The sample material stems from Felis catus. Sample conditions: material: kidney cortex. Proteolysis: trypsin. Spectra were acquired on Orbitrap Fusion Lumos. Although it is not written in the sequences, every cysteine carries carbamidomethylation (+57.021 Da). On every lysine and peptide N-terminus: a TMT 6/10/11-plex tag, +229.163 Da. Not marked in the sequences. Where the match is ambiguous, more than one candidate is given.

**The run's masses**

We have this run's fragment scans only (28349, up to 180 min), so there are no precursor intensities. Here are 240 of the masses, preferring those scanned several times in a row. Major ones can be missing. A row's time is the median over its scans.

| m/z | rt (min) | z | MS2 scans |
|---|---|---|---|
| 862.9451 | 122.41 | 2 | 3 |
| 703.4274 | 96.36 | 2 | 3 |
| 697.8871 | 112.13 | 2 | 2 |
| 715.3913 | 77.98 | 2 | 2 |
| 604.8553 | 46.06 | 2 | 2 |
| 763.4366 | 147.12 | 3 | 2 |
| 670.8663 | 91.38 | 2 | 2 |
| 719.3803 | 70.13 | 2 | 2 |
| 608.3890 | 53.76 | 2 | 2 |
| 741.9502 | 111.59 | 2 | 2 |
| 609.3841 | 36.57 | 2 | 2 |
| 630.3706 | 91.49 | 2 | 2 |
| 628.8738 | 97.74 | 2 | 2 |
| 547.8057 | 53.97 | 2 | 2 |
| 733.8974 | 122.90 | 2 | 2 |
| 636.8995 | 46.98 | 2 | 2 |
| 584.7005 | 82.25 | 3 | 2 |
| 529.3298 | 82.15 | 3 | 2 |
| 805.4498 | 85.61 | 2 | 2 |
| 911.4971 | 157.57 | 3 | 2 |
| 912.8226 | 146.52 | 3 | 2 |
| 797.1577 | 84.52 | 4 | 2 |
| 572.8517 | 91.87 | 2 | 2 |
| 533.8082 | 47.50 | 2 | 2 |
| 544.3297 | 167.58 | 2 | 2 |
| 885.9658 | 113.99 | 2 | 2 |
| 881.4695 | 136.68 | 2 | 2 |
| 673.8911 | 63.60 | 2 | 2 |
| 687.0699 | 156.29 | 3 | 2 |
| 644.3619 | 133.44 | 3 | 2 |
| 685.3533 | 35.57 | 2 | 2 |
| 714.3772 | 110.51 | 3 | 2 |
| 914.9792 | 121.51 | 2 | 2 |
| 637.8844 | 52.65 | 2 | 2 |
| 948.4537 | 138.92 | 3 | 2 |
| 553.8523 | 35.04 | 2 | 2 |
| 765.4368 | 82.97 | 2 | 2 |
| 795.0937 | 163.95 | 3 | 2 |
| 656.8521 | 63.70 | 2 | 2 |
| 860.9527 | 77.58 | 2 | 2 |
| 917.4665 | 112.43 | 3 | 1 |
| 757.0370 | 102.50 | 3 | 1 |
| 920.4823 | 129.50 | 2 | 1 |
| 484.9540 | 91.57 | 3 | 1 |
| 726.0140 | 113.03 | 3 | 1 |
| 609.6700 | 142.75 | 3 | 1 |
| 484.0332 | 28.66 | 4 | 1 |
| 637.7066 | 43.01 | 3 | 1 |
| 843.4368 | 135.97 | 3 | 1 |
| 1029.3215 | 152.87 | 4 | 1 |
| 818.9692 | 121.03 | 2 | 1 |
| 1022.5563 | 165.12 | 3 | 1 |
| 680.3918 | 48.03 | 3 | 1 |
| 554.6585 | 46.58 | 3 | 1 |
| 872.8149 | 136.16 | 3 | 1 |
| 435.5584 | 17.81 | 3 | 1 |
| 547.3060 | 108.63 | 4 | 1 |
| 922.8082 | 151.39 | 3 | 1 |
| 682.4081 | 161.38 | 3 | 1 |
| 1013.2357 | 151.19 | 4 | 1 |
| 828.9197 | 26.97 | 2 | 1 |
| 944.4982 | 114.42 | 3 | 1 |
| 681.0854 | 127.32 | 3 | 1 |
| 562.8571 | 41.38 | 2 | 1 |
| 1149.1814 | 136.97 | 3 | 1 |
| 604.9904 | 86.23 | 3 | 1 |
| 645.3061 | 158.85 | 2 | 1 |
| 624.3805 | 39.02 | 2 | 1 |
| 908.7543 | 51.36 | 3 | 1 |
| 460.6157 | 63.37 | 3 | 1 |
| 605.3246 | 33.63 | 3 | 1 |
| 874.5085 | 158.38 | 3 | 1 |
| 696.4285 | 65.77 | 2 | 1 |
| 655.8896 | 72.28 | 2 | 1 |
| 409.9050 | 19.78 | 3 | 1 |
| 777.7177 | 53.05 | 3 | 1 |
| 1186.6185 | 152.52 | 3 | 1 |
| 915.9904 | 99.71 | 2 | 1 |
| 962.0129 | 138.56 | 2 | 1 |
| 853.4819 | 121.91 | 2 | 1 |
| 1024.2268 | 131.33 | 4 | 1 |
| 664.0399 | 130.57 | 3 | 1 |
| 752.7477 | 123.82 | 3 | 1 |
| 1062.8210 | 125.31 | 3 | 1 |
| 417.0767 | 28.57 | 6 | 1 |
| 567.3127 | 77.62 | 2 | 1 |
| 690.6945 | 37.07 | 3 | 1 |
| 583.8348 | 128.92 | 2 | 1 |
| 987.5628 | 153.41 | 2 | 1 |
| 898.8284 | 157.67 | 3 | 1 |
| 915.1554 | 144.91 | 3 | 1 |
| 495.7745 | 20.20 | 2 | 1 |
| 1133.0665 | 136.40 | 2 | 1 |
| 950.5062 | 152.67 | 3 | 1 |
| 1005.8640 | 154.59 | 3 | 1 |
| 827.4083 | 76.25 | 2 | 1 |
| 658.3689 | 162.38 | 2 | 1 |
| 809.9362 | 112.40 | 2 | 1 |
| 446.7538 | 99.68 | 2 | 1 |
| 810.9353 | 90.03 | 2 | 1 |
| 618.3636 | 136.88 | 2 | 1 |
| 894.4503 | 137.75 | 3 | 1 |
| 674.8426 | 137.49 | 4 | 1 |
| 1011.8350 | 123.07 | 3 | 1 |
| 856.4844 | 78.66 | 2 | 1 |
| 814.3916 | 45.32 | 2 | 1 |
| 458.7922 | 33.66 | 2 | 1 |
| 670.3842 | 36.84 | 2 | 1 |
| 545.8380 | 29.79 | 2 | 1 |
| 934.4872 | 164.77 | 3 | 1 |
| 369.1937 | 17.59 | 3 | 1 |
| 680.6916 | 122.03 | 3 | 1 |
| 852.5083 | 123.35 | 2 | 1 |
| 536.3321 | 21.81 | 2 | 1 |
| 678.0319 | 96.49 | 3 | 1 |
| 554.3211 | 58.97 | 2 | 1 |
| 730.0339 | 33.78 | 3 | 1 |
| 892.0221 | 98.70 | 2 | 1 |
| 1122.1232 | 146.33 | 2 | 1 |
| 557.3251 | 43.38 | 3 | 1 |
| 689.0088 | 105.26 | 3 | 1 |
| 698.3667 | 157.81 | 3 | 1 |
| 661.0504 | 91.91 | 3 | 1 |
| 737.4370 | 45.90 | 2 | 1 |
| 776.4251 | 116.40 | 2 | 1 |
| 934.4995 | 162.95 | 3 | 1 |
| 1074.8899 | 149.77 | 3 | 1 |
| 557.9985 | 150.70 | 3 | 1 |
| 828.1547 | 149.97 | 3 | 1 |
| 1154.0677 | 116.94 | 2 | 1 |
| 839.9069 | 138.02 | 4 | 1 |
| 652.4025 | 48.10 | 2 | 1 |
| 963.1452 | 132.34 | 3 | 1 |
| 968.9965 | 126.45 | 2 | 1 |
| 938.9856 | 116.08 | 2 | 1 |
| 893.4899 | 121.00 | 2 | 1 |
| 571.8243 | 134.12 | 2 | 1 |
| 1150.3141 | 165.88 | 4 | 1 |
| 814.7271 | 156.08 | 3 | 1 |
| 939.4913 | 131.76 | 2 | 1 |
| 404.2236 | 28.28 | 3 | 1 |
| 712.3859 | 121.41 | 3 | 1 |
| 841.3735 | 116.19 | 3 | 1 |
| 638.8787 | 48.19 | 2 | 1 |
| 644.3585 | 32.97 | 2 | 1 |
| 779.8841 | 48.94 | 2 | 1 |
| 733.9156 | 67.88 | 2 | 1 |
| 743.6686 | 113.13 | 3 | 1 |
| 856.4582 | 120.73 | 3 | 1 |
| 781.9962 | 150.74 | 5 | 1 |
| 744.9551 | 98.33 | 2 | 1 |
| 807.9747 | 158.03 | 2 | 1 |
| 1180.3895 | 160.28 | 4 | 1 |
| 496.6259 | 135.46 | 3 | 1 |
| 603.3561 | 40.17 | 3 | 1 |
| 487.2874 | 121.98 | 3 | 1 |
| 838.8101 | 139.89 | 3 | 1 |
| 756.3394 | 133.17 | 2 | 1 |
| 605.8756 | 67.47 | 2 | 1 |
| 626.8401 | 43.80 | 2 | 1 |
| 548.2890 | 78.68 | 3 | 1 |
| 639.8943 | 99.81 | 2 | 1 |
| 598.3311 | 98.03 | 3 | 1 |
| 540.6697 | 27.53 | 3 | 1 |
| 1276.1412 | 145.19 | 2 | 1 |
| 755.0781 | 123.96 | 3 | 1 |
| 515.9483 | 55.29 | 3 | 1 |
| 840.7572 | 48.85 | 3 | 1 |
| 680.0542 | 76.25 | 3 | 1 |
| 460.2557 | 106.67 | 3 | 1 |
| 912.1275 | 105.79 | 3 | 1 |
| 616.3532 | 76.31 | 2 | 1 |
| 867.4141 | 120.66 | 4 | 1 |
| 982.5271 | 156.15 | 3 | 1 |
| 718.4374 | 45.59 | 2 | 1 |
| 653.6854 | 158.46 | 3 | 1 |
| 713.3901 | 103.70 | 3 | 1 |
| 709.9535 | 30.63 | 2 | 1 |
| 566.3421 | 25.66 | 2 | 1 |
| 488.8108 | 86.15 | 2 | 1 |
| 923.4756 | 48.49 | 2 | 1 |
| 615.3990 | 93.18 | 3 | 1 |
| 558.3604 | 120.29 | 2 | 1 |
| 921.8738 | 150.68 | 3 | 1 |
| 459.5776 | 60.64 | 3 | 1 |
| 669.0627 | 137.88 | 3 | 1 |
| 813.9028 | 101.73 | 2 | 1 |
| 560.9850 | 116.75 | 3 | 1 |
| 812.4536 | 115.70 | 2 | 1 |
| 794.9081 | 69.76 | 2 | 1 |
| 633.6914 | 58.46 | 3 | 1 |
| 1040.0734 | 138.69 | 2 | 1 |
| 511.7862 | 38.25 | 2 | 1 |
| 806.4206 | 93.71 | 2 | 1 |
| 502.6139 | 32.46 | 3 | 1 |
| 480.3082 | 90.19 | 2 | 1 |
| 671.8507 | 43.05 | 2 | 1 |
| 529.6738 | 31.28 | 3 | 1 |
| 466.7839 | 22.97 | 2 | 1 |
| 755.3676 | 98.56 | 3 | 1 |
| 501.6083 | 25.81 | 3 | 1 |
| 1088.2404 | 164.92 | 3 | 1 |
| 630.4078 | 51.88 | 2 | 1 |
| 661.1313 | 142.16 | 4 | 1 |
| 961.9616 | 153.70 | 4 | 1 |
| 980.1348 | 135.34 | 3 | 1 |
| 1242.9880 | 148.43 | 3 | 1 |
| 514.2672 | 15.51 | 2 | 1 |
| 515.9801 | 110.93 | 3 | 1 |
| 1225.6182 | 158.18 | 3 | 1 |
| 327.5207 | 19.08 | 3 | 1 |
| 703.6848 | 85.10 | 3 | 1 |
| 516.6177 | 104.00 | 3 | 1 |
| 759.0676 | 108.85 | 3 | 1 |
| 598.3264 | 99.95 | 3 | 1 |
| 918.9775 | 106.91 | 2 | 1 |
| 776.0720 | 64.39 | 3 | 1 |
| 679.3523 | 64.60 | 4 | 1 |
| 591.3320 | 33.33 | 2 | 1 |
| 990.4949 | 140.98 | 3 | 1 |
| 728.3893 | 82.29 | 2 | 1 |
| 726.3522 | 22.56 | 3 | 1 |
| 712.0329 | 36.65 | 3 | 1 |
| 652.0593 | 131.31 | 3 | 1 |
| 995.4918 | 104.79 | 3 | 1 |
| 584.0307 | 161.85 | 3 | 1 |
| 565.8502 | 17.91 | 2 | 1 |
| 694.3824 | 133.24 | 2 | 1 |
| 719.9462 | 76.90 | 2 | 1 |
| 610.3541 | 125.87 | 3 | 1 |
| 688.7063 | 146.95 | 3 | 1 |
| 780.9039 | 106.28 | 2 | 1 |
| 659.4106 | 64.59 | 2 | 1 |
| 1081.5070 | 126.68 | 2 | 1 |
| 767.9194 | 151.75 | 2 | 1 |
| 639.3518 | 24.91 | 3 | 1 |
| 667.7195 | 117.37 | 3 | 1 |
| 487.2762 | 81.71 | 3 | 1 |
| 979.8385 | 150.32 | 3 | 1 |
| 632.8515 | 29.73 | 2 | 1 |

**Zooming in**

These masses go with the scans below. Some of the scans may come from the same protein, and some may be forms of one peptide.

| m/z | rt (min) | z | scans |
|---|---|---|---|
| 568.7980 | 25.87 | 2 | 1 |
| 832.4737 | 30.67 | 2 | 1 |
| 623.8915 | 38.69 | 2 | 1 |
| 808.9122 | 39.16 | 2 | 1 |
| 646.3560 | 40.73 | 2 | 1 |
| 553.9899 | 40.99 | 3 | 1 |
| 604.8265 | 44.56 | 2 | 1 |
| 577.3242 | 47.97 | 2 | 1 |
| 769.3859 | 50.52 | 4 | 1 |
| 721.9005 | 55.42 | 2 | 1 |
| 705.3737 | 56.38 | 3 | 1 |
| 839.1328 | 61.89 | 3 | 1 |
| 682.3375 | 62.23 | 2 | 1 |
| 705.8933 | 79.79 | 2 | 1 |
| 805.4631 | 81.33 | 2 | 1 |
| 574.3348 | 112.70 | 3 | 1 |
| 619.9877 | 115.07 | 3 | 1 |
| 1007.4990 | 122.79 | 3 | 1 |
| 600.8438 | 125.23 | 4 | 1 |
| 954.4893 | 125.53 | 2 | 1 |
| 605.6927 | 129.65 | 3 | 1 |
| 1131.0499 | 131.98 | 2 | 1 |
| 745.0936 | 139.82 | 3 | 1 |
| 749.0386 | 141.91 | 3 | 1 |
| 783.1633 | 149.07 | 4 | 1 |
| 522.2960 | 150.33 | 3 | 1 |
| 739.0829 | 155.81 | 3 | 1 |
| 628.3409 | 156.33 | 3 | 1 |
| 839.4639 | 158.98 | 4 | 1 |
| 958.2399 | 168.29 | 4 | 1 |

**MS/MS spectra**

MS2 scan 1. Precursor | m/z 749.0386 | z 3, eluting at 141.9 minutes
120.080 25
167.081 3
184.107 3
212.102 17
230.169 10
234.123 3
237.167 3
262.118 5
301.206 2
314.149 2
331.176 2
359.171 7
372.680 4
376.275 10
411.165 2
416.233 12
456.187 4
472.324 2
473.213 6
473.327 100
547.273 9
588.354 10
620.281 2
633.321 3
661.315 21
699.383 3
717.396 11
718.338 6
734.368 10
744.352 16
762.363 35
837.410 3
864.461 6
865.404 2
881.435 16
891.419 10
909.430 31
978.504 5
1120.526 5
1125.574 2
What each peak is: 376.28 y1+ +K, 473.33 y2+ +P, 237.17 y2++, 588.35 y3+ +D, 717.40 y4+ +E, 864.46 y5+ +F, 978.50 y6+ +N, 1125.57 y7+ +F, 301.21 b1+ +A, 416.23 b2+ +D, 547.27 b3+ +M, 661.32 b4+ +N, 762.36 b5+ +T, 909.43 b6+ +F, 1120.53 b8+ +PN, 699.38 y4-H2O+, 744.35 b5-H2O+, 891.42 b6-H2O+, 633.32 a4+, 734.37 a5+, 881.44 a6+, 184.11 internal PN-CO, 212.10 internal PN, 234.12 internal NF-CO, 262.12 internal NF, 359.17 internal FPN, 473.21 internal PNFN, 620.28 internal PNFNF, 120.08 imm. F, 230.17 whole tag
Assignment: ADMNTFPNFNFEDPK, probability 99%
From: ATP synthase peripheral stalk subunit F6, mitochondrial (ATP5PF, A0ABI7YEX0)

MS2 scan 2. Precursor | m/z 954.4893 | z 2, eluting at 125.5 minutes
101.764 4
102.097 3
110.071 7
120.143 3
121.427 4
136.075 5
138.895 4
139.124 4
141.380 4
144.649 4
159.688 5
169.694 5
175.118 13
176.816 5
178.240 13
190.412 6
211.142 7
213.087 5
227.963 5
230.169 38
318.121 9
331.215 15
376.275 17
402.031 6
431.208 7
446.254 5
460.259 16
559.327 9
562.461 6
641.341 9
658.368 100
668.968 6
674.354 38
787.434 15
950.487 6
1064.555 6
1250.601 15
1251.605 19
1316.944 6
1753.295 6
What each peak is: 175.12 y1+ +R, 658.37 y5+, 331.22 b1+ +T, 460.26 b2+ +E, 559.33 b3+ +V, 674.35 b4+ +D, 787.43 b5+ +I, 950.49 b6+ +Y, 1064.56 b7+ +N, 1250.60 b9+ +AD, 318.12 y2-NH3+, 431.21 y3-NH3+, 641.34 y5-NH3+, 211.14 internal PL, 213.09 internal DP, 136.08 imm. Y, 230.17 whole tag, 1251.61 b9+ 13C
Assignment: TEVDIYNADPLICR, probability 99%
From: Serine aminopeptidase S33 domain-containing protein (MGLL, A0ABI7WSU9)

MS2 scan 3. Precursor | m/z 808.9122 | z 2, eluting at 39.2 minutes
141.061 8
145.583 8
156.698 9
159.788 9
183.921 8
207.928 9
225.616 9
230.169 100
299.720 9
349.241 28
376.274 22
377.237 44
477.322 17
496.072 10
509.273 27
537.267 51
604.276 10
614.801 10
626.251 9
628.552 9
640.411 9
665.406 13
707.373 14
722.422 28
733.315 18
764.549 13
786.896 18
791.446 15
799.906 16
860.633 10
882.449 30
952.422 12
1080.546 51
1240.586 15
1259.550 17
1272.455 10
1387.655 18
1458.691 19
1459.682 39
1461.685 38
What each peak is: 376.27 y1+ +K, 477.32 y2+ +T, 665.41 y4+ +ST, 722.42 y5+ +G, 882.45 y6+ +C, 1080.55 y8+ +PT, 1240.59 y9+ +C, 377.24 b1+ +F, 537.27 b2+ +C, 952.42 b6+, 349.24 a1+, 509.27 a2+, 799.91 p-H2O++, 230.17 whole tag
Assignment: FCPTCGSTTK, probability 99%
From: NAD-capped RNA hydrolase NUDT12 (NUDT12, A0ABI7Z6I1)

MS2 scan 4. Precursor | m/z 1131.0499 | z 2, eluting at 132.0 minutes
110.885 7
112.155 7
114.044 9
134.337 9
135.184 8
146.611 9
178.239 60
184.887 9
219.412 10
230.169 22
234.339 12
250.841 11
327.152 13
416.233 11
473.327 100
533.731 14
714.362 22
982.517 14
What each peak is: 473.33 y2+ +PK, 416.23 b2+ +AD, 714.36 b5-CH4SO+, 230.17 whole tag
Assignment: ADM(ox)NTFPNFNFEDPK, probability 60%
From: ATP synthase peripheral stalk subunit F6, mitochondrial (ATP5PF, A0ABI7YEX0), if the peptide is right

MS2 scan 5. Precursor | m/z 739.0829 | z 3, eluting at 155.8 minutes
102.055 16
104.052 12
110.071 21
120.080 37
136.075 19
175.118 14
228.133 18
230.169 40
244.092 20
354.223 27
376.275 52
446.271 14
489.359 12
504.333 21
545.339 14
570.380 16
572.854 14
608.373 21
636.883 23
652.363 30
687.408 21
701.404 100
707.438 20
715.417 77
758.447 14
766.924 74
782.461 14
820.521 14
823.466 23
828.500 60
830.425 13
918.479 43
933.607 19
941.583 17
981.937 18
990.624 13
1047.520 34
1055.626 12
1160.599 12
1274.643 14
What each peak is: 175.12 y1+ +R, 446.27 y4+ +IAS, 545.34 y5+ +V, 758.45 y7+ +NV, 918.48 y8+ +C, 1047.52 y9+ +E, 1160.60 y10+ +L, 1274.64 y11+ +N, 715.42 b5+, 828.50 b6+ +L, 941.58 b7+ +L, 1055.63 b8+ +N, 102.06 imm. E, 230.17 whole tag
Assignment: AIATELLNLECNVVIASR, probability 99%
From: Peroxisomal trans-2-enoyl-CoA reductase (PECR, A0ABI7YJL4)

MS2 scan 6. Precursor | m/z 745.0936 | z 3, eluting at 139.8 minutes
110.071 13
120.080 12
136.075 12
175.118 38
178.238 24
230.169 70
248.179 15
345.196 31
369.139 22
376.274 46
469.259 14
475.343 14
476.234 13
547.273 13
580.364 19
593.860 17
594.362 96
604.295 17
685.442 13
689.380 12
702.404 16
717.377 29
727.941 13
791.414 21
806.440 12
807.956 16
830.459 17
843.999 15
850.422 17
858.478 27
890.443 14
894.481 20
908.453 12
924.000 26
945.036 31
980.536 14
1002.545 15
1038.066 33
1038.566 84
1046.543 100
What each peak is: 175.12 y1+ +R, 850.42 y7+, 1046.54 y9+ +PV, 702.40 y10++ +K, 844.00 y13++ +GLL, 945.04 y15++ +MA, 345.20 b1+ +D, 476.23 b2+ +M, 547.27 b3+ +A, 604.30 b4+ +G, 717.38 b5+ +L, 830.46 b6+ +L, 594.36 b7++ +K, 727.94 b10++ +PVA, 807.96 b11++ +C, 858.48 b12++ +T, 924.00 b13++ +M, 980.54 b14++ +L, 689.38 a5+, 230.17 whole tag
Assignment: DMAGLLKPVACTMLVR, probability 99%
From: pyruvate carboxylase (PC, A0ABI8ASF2)

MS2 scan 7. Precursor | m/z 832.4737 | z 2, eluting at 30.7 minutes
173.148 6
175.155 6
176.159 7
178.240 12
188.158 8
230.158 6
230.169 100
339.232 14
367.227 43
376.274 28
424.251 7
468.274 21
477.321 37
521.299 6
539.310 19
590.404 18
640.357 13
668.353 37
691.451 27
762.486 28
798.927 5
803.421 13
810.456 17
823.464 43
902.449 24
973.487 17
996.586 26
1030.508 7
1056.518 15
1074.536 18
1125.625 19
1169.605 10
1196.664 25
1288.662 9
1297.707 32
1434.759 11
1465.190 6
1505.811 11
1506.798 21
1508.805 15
What each peak is: 376.27 y1+ +K, 477.32 y2+ +T, 590.40 y3+ +I, 691.45 y4+ +T, 762.49 y5+ +A, 996.59 y7+ +YA, 1125.63 y8+ +E, 1196.66 y9+ +A, 1297.71 y10+ +T, 367.23 b1+ +H, 468.27 b2+ +T, 539.31 b3+ +A, 668.35 b4+ +E, 902.45 b6+ +YA, 973.49 b7+ +A, 1074.54 b8+ +T, 1288.66 b10+ +IT, 640.36 y10-H2O++, 521.30 b3-H2O+, 1056.52 b8-H2O+, 1169.61 b9-H2O+, 339.23 a1+, 823.46 p-H2O++, 230.17 whole tag
Assignment: HTAEYAATITK, probability 99%
From: Aminopeptidase (ENPEP, A0ABI7YXB6)

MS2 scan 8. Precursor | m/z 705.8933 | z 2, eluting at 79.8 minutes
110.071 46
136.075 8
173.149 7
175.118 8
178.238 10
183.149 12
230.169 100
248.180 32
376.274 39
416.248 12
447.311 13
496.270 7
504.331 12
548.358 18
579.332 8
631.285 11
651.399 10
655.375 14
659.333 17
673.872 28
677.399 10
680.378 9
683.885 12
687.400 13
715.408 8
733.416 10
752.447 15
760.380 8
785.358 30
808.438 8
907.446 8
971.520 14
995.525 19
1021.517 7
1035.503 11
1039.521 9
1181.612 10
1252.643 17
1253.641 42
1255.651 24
What each peak is: 376.27 y1+ +K, 504.33 y2+ +Q, 651.40 y3+ +F, 752.45 y4+ +T, 995.53 y6+ +NE, 416.25 b1+ +W, 659.33 b3+ +NE, 760.38 b4+ +T, 907.45 b5+ +F, 1035.50 b6+ +Q, 230.17 whole tag
Assignment: WNETFQK, probability 99%
From: Short chain dehydrogenase/reductase family 39U member 1 (SDR39U1, A0ABI7Y8B1)

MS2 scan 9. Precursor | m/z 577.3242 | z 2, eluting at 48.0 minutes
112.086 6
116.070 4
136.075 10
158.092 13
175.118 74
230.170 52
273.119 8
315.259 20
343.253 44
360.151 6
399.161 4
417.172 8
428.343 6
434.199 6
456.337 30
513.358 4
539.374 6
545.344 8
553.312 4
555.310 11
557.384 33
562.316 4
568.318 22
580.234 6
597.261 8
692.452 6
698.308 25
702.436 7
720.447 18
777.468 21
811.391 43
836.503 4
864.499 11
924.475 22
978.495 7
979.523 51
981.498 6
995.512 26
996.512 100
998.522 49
What each peak is: 175.12 y1+ +R, 434.20 y4+ +GSD, 597.26 y5+ +Y, 698.31 y6+ +T, 811.39 y7+ +I, 343.25 b1+ +L, 456.34 b2+ +I, 557.38 b3+ +T, 720.45 b4+ +Y, 777.47 b5+ +G, 864.50 b6+ +S, 979.52 b7+ +D, 158.09 y1-NH3+, 273.12 y2-NH3+, 360.15 y3-NH3+, 417.17 y4-NH3+, 580.23 y5-NH3+, 539.37 b3-H2O+, 702.44 b4-H2O+, 315.26 a1+, 428.34 a2+, 692.45 a4+, 836.50 a6+, 568.32 p-H2O++, 112.09 imm. R-NH3, 136.08 imm. Y, 230.17 whole tag
Assignment: LITYGSDR, probability 99%
From: Propionyl-CoA carboxylase alpha chain, mitochondrial (PCCA, A0ABI7WMA6)

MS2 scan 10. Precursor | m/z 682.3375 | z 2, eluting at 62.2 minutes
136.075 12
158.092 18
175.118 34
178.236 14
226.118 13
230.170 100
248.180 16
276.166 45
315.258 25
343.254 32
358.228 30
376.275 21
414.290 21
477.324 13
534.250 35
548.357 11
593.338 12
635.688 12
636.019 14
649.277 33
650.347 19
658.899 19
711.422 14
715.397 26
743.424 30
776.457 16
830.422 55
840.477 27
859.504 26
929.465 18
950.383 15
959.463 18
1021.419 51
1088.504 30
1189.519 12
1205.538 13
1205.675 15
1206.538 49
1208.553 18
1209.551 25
What each peak is: 175.12 y1+ +R, 276.17 y2+ +T, 534.25 y4+ +EE, 649.28 y5+ +D, 950.38 y7+ +WD, 1021.42 y8+ +A, 343.25 b1+ +I, 414.29 b2+ +A, 715.40 b4+ +WD, 830.42 b5+ +D, 959.46 b6+ +E, 1088.50 b7+ +E, 158.09 y1-NH3+, 315.26 a1+, 230.17 whole tag
Assignment: IAWDDEETR, probability 99%
From: Propionyl-CoA carboxylase alpha chain, mitochondrial (PCCA, A0ABI7WMA6)

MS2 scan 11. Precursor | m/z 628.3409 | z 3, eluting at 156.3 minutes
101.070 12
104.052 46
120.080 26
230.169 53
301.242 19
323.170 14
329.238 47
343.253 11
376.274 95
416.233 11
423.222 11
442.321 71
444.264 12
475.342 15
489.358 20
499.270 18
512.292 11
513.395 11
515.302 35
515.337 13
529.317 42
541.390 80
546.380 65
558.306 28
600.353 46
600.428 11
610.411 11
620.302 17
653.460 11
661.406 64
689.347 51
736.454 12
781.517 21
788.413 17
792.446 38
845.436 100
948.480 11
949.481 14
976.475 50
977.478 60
What each peak is: 376.27 y1+ +K, 489.36 y2+ +L, 546.38 y3+ +G, 661.41 y4+ +D, 792.45 y5+ +M, 329.24 b1+ +V, 444.26 b2+ +D, 558.31 b3+ +N, 689.35 b4+ +M, 788.41 b5+ +V, 845.44 b6+ +G, 976.48 b7+ +M, 301.24 a1+, 948.48 a7+, 104.05 imm. M, 230.17 whole tag, 949.48 a7+ 13C, 977.48 b7+ 13C
Assignment: VDNMVGMLMDGLK selected as M+2, probability 99%
From: SMB domain-containing protein (ENPP1, A0ABI7XJ54)

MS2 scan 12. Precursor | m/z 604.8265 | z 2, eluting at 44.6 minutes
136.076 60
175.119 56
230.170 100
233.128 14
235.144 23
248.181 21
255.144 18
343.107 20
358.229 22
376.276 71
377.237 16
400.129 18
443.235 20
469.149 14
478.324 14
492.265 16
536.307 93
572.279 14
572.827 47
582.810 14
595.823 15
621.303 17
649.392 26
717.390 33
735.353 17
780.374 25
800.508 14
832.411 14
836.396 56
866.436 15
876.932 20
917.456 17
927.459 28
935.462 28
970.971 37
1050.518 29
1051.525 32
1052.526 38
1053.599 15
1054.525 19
What each peak is: 175.12 y1+ +R, 717.39 y6+, 832.41 y7+ +D, 377.24 b1+ +F, 492.27 b2+ +D, 621.30 b3+ +E, 735.35 b4+ +N, 836.40 b5+ +T, 935.46 b6+ +V, 917.46 b6-H2O+, 595.82 p-H2O++, 230.17 whole tag
Assignment: FDENTVVR, probability 99%
From: Galectin (M3WB02)

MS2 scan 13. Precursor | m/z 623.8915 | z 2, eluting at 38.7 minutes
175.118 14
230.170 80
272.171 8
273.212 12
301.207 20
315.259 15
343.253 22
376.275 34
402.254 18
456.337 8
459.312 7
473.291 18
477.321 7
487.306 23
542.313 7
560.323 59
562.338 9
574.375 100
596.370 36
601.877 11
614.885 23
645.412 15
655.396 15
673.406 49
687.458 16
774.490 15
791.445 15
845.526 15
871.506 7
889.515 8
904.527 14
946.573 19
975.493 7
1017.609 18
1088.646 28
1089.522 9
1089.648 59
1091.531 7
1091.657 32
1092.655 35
What each peak is: 376.28 y1+ +K, 477.32 y2+ +T, 574.38 y3+ +P, 687.46 y4+ +L, 774.49 y5+ +S, 845.53 y6+ +A, 946.57 y7+ +T, 301.21 b1+ +A, 402.25 b2+ +T, 473.29 b3+ +A, 560.32 b4+ +S, 673.41 b5+ +L, 871.51 b7+ +PT, 459.31 y2-H2O+, 542.31 b4-H2O+, 655.40 b5-H2O+, 273.21 a1+, 645.41 a5+, 614.89 p-H2O++, 230.17 whole tag
Assignment: ATASLPTK, probability 99%
From: Glycosyl hydrolase family 13 catalytic domain-containing protein (SLC3A2, A0ABI8A966)

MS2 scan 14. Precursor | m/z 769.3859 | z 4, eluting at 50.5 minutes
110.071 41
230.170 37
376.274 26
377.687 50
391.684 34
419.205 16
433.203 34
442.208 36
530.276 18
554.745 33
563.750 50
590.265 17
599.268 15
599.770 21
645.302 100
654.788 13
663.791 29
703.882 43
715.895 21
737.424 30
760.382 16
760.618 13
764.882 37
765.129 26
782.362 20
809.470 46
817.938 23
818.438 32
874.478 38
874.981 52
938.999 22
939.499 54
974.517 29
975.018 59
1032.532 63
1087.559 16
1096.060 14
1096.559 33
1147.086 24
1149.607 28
What each peak is: 376.27 y1+ +K, 809.47 y5+, 1149.61 y9+, 703.88 y11++ +TR, 817.94 y13++ +VE, 874.48 y14++ +L, 939.00 y15++ +E, 974.52 y16++ +A, 1096.06 y18++ +QD, 530.28 b3+ +DGQ, 645.30 b4+ +D, 782.36 b5+ +H, 391.68 b5++, 442.21 b6++ +T, 563.75 b8++ +QD, 599.27 b9++ +A, 663.79 b10++ +E, 433.20 b6-H2O++, 554.75 b8-H2O++, 590.27 b9-H2O++, 654.79 b10-H2O++, 764.88 p-NH3++++, 110.07 imm. H, 230.17 whole tag, 599.77 b9++ 13C, 765.13 p-NH3++++ 13C, 818.44 y13++ 13C, 874.98 y14++ 13C, 939.50 y15++ 13C, 975.02 y16++ 13C, 1096.56 y18++ 13C
Assignment: DGQDHTQDAELVETRPAGDGTFQK selected as M+1, probability 90%
From: MHC class I antigen (FLA-E, A0A516V1E7)

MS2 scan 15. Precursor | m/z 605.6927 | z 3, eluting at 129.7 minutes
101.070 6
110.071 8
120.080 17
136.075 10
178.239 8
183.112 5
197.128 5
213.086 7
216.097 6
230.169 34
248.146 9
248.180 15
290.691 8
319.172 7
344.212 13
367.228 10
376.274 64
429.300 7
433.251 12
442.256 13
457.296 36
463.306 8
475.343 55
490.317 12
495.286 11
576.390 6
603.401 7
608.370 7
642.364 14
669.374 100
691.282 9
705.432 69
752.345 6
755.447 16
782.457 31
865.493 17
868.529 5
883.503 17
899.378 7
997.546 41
What each peak is: 376.27 y1+ +K, 475.34 y2+ +V, 705.43 y4+ +TE, 344.21 b1+ +N, 457.30 b2+ +L, 669.37 b4+ +PD, 782.46 b5+ +I, 883.50 b6+ +T, 997.55 b7+ +N, 865.49 b6-H2O+, 429.30 a2+, 213.09 internal PD, 216.10 internal TN, 230.17 whole tag
Assignment: NLPDITNITEVK, probability 99%
From: TP53RK binding protein (TPRKB, A0ABI7XEZ8)

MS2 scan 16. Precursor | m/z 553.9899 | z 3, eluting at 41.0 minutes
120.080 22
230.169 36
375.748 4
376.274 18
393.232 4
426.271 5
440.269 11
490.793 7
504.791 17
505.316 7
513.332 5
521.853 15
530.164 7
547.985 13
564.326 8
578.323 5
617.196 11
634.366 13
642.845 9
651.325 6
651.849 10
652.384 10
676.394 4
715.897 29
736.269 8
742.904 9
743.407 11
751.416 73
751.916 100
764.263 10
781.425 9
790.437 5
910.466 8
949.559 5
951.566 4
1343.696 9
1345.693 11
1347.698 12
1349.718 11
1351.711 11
What each peak is: 376.27 y1+ +K, 505.32 y2+ +E, 652.38 y3+ +F, 781.43 y4+ +E, 910.47 y5+ +E, 634.37 y6++ +K, 393.23 b1+ +Y, 375.75 b2++ +K, 440.27 b3++ +E, 504.79 b4++ +E, 578.32 b5++ +F, 642.85 b6++ +E, 547.99 p-H2O+++, 120.08 imm. F, 230.17 whole tag
Assignment: YKEEFEK, probability 99%
From: LIM and SH3 domain protein 1 (LASP1, A0ABI8AEI0)

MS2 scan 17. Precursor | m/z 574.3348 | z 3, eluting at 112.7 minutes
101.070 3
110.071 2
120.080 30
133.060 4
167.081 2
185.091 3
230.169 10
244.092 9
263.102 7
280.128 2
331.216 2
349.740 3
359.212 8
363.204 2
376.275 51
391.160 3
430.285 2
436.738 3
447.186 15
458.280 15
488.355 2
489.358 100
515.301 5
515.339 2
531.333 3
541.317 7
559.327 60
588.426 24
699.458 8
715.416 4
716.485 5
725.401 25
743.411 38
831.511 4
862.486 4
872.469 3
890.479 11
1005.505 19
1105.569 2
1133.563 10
What each peak is: 376.28 y1+ +K, 489.36 y2+ +I, 588.43 y3+ +V, 716.49 y4+ +Q, 831.51 y5+ +D, 359.21 b1+ +E, 458.28 b2+ +V, 559.33 b3+ +T, 743.41 b5+ +PS, 890.48 b6+ +F, 1005.51 b7+ +D, 1133.56 b8+ +Q, 699.46 y4-NH3+, 541.32 b3-H2O+, 725.40 b5-H2O+, 872.47 b6-H2O+, 331.22 a1+, 430.29 a2+, 531.33 a3+, 715.42 a5+, 862.49 a6+, 1105.57 a8+, 167.08 internal PS-H2O, 185.09 internal PS, 244.09 internal DQ, 263.10 internal FD, 391.16 internal FDQ, 447.19 internal PSFD, 101.07 imm. Q, 120.08 imm. F, 230.17 whole tag
Assignment: EVTPSFDQVIK, probability 99%
From: Mitochondrial carrier 2 (MTCH2, A0ABI7YAP6)

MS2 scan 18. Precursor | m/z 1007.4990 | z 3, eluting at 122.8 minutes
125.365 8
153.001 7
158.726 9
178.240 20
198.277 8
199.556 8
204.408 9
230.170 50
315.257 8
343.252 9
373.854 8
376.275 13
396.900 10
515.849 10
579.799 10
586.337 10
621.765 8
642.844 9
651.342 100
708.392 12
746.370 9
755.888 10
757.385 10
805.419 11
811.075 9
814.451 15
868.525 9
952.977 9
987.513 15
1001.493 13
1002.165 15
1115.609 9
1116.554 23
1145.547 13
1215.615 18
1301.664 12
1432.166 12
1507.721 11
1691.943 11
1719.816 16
What each peak is: 376.28 y1+ +K, 805.42 y5+, 1115.61 y8+ +PGR, 1301.66 y9+ +W, 651.34 y9++, 757.39 y11++ +PD, 952.98 y14++ +VYE, 343.25 b1+ +L, 586.34 b3+ +NE, 746.37 b4+ +C, 987.51 b6+ +LQ, 1116.55 b7+ +E, 1215.62 b8+ +V, 1507.72 b10+ +YE, 1719.82 b12+ +PD, 315.26 a1+, 1001.49 p-H2O+++, 230.17 whole tag
Assignment: LNECLQEVYEPDWPGRDEANK, probability 99%
From: Bridging integrator 1 (BIN1, A0ABI7YY02)

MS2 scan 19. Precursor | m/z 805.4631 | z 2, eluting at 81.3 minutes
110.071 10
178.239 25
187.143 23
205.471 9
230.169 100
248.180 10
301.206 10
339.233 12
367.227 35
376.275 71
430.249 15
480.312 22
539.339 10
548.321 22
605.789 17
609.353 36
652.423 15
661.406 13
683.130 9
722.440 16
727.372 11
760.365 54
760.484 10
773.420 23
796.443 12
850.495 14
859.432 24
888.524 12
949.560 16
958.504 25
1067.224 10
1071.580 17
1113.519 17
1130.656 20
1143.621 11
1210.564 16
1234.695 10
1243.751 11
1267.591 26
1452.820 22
What each peak is: 376.28 y1+ +K, 539.34 y2+ +Y, 652.42 y3+ +L, 301.21 b1+ +A, 430.25 b2+ +E, 760.37 b6+, 859.43 b7+ +V, 958.50 b8+ +V, 1071.58 b9+ +L, 230.17 whole tag
Assignment: AEGASDVVLYK, probability 99%
From: Phenylalanine--tRNA ligase beta subunit (FARSB, A0ABI7ZBD6)

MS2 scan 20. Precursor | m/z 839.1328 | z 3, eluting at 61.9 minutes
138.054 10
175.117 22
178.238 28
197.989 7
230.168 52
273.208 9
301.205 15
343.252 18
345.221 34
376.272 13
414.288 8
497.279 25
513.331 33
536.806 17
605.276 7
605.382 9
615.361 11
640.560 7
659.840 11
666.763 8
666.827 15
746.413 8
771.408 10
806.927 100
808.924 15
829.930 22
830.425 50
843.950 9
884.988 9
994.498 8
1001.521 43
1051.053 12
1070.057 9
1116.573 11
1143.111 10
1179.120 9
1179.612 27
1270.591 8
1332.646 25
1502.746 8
What each peak is: 376.27 y1+ +K, 513.33 y2+ +H, 884.99 y11++, 1051.05 y14++ +SNM, 301.21 b1+ +A, 414.29 b2+ +I, 615.36 b4+ +SN, 843.95 b11++, 1001.52 b14++ +SLD, 1070.06 b15++ +H, 273.21 a1+, 230.17 whole tag
Assignment: AISNMPVEKEESLDHK selected as M+1, probability 90%
From: Aminopeptidase (ENPEP, A0ABI7YXB6)

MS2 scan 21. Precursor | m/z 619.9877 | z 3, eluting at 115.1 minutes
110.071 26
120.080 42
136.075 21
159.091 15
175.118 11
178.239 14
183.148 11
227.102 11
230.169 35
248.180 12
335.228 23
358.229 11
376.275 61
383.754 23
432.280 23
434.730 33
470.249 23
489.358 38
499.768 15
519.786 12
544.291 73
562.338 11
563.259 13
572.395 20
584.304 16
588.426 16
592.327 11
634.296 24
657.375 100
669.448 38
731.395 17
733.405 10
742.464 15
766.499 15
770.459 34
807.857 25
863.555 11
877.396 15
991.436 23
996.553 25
What each peak is: 175.12 y1+ +R, 563.26 y4+ +VEC, 634.30 y5+ +A, 877.40 y7+ +GW, 991.44 y8+ +N, 358.23 b1+ +Q, 544.29 b3+ +AD, 657.38 b4+ +I, 159.09 imm. W, 230.17 whole tag
Assignment: QADIPINGWAVECR, probability 99%
From: Propionyl-CoA carboxylase alpha chain, mitochondrial (PCCA, A0ABI7WMA6)

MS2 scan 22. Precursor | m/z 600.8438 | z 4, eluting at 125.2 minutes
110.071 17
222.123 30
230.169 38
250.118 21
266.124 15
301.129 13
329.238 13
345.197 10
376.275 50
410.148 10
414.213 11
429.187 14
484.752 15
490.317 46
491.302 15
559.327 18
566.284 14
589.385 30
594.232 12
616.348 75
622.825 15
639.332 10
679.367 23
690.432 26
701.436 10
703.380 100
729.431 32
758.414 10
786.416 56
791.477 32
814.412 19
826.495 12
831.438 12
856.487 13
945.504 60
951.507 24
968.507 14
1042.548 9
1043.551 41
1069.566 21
What each peak is: none made
Assignment: no reliable match

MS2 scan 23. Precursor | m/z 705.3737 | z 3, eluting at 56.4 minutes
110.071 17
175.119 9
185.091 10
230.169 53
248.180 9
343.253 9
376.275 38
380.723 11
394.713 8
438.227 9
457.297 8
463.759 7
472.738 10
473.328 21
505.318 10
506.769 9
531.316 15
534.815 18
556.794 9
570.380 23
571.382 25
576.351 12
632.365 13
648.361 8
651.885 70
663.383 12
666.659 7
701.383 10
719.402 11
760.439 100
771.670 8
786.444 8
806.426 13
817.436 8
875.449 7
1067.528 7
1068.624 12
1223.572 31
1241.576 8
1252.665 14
What each peak is: 376.28 y1+ +K, 505.32 y2+ +E, 576.35 y3+ +A, 663.38 y4+ +S, 760.44 y5+ +P, 380.72 y5++, 531.32 b3+ +MAV, 632.37 b4+ +T, 719.40 b5+ +S, 806.43 b6+ +S, 1067.53 b9+ +SSS, 1241.58 b11+ +SS, 701.38 b5-H2O+, 875.45 b7-H2O+, 1223.57 b11-H2O+, 185.09 internal PS, 230.17 whole tag
Assignment: MAVTSSSSSSSIPSAEK, probability 99%
From: PH domain-containing protein (MPRIP, A0ABI7YER9)

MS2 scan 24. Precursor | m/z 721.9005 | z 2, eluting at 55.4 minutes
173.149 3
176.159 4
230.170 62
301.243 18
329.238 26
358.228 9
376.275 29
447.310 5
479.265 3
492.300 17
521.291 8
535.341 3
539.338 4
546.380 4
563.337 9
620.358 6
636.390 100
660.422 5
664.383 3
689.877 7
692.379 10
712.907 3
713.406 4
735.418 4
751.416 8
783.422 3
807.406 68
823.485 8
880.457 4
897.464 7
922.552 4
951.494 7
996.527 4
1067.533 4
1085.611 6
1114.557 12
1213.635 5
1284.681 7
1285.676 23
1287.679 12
What each peak is: 376.28 y1+ +K, 539.34 y2+ +Y, 636.39 y3+ +P, 751.42 y4+ +D, 880.46 y5+ +E, 951.49 y6+ +A, 1114.56 y7+ +Y, 329.24 b1+ +V, 492.30 b2+ +Y, 563.34 b3+ +A, 692.38 b4+ +E, 807.41 b5+ +D, 301.24 a1+, 535.34 a3+, 664.38 a4+, 230.17 whole tag
Assignment: VYAEDPYK, probability 99%
From: Propionyl-CoA carboxylase alpha chain, mitochondrial (PCCA, A0ABI7WMA6)

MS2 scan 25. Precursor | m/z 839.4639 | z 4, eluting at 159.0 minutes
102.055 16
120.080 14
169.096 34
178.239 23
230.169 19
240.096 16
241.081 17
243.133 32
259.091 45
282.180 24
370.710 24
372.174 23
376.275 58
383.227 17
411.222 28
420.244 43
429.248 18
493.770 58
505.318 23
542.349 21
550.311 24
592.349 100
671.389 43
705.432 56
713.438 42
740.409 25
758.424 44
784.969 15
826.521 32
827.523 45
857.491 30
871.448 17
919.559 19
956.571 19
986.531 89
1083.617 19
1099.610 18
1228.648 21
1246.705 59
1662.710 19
What each peak is: 376.28 y1+ +K, 505.32 y2+ +E, 592.35 y3+ +S, 705.43 y4+ +L, 919.56 y6+ +TL, 1246.71 y9+ +PTE, 542.35 b4+, 671.39 b5+ +E, 758.42 b6+ +S, 857.49 b7+ +V, 986.53 b8+ +E, 1099.61 b9+ +L, 1228.65 b10+ +E, 740.41 b6-H2O+, 169.10 internal PA, 241.08 internal EE-H2O, 243.13 internal EL, 259.09 internal EE, 282.18 internal IPA, 372.17 internal ELE, 411.22 internal PALE, 102.06 imm. E, 230.17 whole tag
Assignment: AAAVESVELEEEVIPALEPTETLLSEK, probability 99%
From: Bcl-2 Bcl-2 homology region 1-3 domain-containing protein (BCL2L13, A0ABI7YY40)

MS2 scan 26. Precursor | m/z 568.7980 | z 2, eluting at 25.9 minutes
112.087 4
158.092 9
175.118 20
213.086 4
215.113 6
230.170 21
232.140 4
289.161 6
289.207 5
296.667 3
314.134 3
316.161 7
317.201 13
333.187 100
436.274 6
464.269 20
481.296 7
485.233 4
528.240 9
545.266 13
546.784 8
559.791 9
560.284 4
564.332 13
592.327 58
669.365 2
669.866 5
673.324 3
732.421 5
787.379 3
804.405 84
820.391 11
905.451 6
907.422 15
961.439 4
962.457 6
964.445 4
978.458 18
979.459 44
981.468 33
What each peak is: 175.12 y1+ +R, 232.14 y2+ +G, 333.19 y3+ +T, 545.27 y5+ +PD, 673.32 y6+ +Q, 820.39 y7+ +F, 317.20 b1+ +S, 464.27 b2+ +F, 592.33 b3+ +Q, 804.41 b5+ +PD, 905.45 b6+ +T, 158.09 y1-NH3+, 215.11 y2-NH3+, 316.16 y3-NH3+, 528.24 y5-NH3+, 787.38 b5-NH3+, 289.21 a1+, 436.27 a2+, 564.33 a3+, 559.79 p-H2O++, 560.28 p-NH3++, 213.09 internal PD, 314.13 internal PDT, 112.09 imm. R-NH3, 230.17 whole tag
Assignment: SFQPDTGR, probability 99%
From: pyruvate carboxylase (PC, A0ABI8ASF2)

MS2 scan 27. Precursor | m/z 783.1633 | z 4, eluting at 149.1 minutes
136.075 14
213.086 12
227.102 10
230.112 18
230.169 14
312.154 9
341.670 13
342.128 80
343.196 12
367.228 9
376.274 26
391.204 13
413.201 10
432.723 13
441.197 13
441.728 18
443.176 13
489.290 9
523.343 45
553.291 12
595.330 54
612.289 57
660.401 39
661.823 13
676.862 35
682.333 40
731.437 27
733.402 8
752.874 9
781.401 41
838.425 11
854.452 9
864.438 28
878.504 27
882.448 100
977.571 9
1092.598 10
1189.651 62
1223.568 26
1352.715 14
What each peak is: 376.27 y1+ +K, 523.34 y2+ +F, 660.40 y3+ +H, 731.44 y4+ +A, 878.50 y5+ +F, 977.57 y6+ +V, 489.29 y6++, 1092.60 y7+ +D, 1189.65 y8+ +P, 595.33 y8++, 1352.72 y9+ +Y, 676.86 y9++, 733.40 y10++ +I, 367.23 b1+ +H, 553.29 b3+ +GE, 682.33 b4+ +E, 341.67 b4++, 781.40 b5+ +V, 391.20 b5++, 882.45 b6+ +T, 441.73 b6++, 1223.57 b9+ +PED, 612.29 b9++, 661.82 b10++ +V, 864.44 b6-H2O+, 432.72 b6-H2O++, 752.87 b12-H2O++, 854.45 a6+, 213.09 internal PD, 227.10 internal PE, 230.11 internal SAA, 312.15 internal PDV, 342.13 internal PED, 343.20 internal LSAA, 441.20 internal PEDV, 443.18 internal TPED, 136.08 imm. Y, 230.17 whole tag
Assignment: HGEEVTPEDVLSAAIYPDVFAHFK, probability 99%
From: pyruvate carboxylase (PC, A0ABI8ASF2)

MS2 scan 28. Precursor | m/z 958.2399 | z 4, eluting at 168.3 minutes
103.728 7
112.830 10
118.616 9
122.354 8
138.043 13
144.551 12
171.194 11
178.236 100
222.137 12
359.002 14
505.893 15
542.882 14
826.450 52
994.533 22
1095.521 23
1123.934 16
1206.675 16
What each peak is: none made
Assignment: unassigned

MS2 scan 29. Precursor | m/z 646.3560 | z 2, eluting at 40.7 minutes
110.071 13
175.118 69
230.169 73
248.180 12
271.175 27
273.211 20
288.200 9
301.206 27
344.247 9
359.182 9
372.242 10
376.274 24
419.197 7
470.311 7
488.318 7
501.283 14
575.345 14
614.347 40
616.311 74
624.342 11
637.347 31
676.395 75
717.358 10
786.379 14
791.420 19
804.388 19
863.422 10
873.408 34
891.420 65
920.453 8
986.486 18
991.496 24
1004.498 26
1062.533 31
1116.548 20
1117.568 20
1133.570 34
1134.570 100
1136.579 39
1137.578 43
What each peak is: 175.12 y1+ +R, 288.20 y2+ +L, 488.32 y4+ +SI, 575.35 y5+ +S, 676.40 y6+ +T, 791.42 y7+ +D, 920.45 y8+ +E, 991.50 y9+ +A, 301.21 b1+ +A, 372.24 b2+ +A, 501.28 b3+ +E, 616.31 b4+ +D, 717.36 b5+ +T, 804.39 b6+ +S, 891.42 b7+ +S, 1004.50 b8+ +I, 271.18 y2-NH3+, 470.31 y4-H2O+, 786.38 b6-H2O+, 873.41 b7-H2O+, 986.49 b8-H2O+, 273.21 a1+, 344.25 a2+, 863.42 a7+, 637.35 p-H2O++, 230.17 whole tag
Assignment: AAEDTSSILR, probability 99%
From: Propionyl-CoA carboxylase alpha chain, mitochondrial (PCCA, A0ABI7WMA6)

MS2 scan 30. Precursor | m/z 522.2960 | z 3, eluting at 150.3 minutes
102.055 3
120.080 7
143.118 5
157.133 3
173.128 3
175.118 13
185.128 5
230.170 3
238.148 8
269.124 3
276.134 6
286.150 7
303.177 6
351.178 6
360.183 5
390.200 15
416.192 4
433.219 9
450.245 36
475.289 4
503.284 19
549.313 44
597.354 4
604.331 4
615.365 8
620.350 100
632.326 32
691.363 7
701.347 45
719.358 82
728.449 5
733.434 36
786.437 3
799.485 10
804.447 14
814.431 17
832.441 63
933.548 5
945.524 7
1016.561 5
What each peak is: 175.12 y1+ +R, 303.18 y2+ +Q, 450.25 y3+ +F, 549.31 y4+ +V, 620.35 y5+ +A, 733.43 y6+ +I, 933.55 y8+ +SL, 390.20 b1+ +C, 503.28 b2+ +I, 632.33 b3+ +E, 719.36 b4+ +S, 832.44 b5+ +L, 945.52 b6+ +I, 1016.56 b7+ +A, 286.15 y2-NH3+, 433.22 y3-NH3+, 701.35 b4-H2O+, 814.43 b5-H2O+, 475.29 a2+, 604.33 a3+, 691.36 a4+, 804.45 a5+, 157.13 internal IA-CO, 185.13 internal IA, 276.13 internal FQ, 102.06 imm. E, 120.08 imm. F, 230.17 whole tag
Assignment: CIESLIAVFQR, probability 99%
From: Protein S100 (S100A11, A0ABI7ZF55)

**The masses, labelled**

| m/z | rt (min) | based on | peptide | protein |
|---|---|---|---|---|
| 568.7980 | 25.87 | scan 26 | SFQPDTGR | pyruvate carboxylase (A0ABI8ASF2) |
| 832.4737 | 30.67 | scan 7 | HTAEYAATITK | ENPEP |
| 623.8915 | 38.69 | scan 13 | ATASLPTK | SLC3A2 |
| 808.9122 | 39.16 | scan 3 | FCPTCGSTTK | NUDT12 |
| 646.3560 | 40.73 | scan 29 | AAEDTSSILR | PCCA |
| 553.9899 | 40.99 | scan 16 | YKEEFEK | LASP1 |
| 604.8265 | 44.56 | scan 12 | FDENTVVR | Galectin (M3WB02) |
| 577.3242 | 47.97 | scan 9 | LITYGSDR | PCCA |
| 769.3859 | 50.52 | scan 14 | DGQDHTQDAELVETRPAGDGTFQK selected as M+1 | FLA-E |
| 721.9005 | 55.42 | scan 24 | VYAEDPYK | PCCA |
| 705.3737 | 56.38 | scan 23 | MAVTSSSSSSSIPSAEK | MPRIP |
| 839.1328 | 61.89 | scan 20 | AISNMPVEKEESLDHK selected as M+1 | ENPEP |
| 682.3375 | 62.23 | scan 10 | IAWDDEETR | PCCA |
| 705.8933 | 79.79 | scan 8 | WNETFQK | SDR39U1 |
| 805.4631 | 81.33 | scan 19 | AEGASDVVLYK | FARSB |
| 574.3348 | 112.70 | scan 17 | EVTPSFDQVIK | MTCH2 |
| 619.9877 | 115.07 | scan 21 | QADIPINGWAVECR | PCCA |
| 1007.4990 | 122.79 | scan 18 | LNECLQEVYEPDWPGRDEANK | BIN1 |
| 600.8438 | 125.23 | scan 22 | not assigned | - |
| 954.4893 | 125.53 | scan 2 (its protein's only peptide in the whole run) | TEVDIYNADPLICR | MGLL (rests on one peptide) |
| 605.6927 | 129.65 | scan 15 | NLPDITNITEVK | TPRKB |
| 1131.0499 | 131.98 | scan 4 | ADM(ox)NTFPNFNFEDPK (uncertain) | ATP5PF, if the peptide is right |
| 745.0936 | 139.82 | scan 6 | DMAGLLKPVACTMLVR | pyruvate carboxylase (A0ABI8ASF2) |
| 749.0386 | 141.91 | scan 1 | ADMNTFPNFNFEDPK | ATP5PF |
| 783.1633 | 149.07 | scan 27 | HGEEVTPEDVLSAAIYPDVFAHFK | pyruvate carboxylase (A0ABI8ASF2) |
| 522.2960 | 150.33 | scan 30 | CIESLIAVFQR | S100A11 |
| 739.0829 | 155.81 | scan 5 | AIATELLNLECNVVIASR | PECR |
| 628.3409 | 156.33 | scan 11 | VDNMVGMLMDGLK selected as M+2 | ENPP1 |
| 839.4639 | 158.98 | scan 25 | AAAVESVELEEEVIPALEPTETLLSEK | BCL2L13 |
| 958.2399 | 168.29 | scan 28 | not assigned | - |

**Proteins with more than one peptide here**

- Scans 6, 26 and 27: 3 peptides of pyruvate carboxylase (PC, A0ABI8ASF2). These scans cover residues 451-458, 807-822 and 1063-1086 of its 1243 residues.
- Scans 7 and 20: 2 peptides of Aminopeptidase (ENPEP, A0ABI7YXB6). These scans cover residues 250-265 and 312-322 of its 952 residues.
- Scans 9, 10, 21, 24 and 29: 5 peptides of Propionyl-CoA carboxylase alpha chain, mitochondrial (PCCA, A0ABI7WMA6). These scans cover residues 235-243, 390-411, 456-463 and 660-669 of its 734 residues.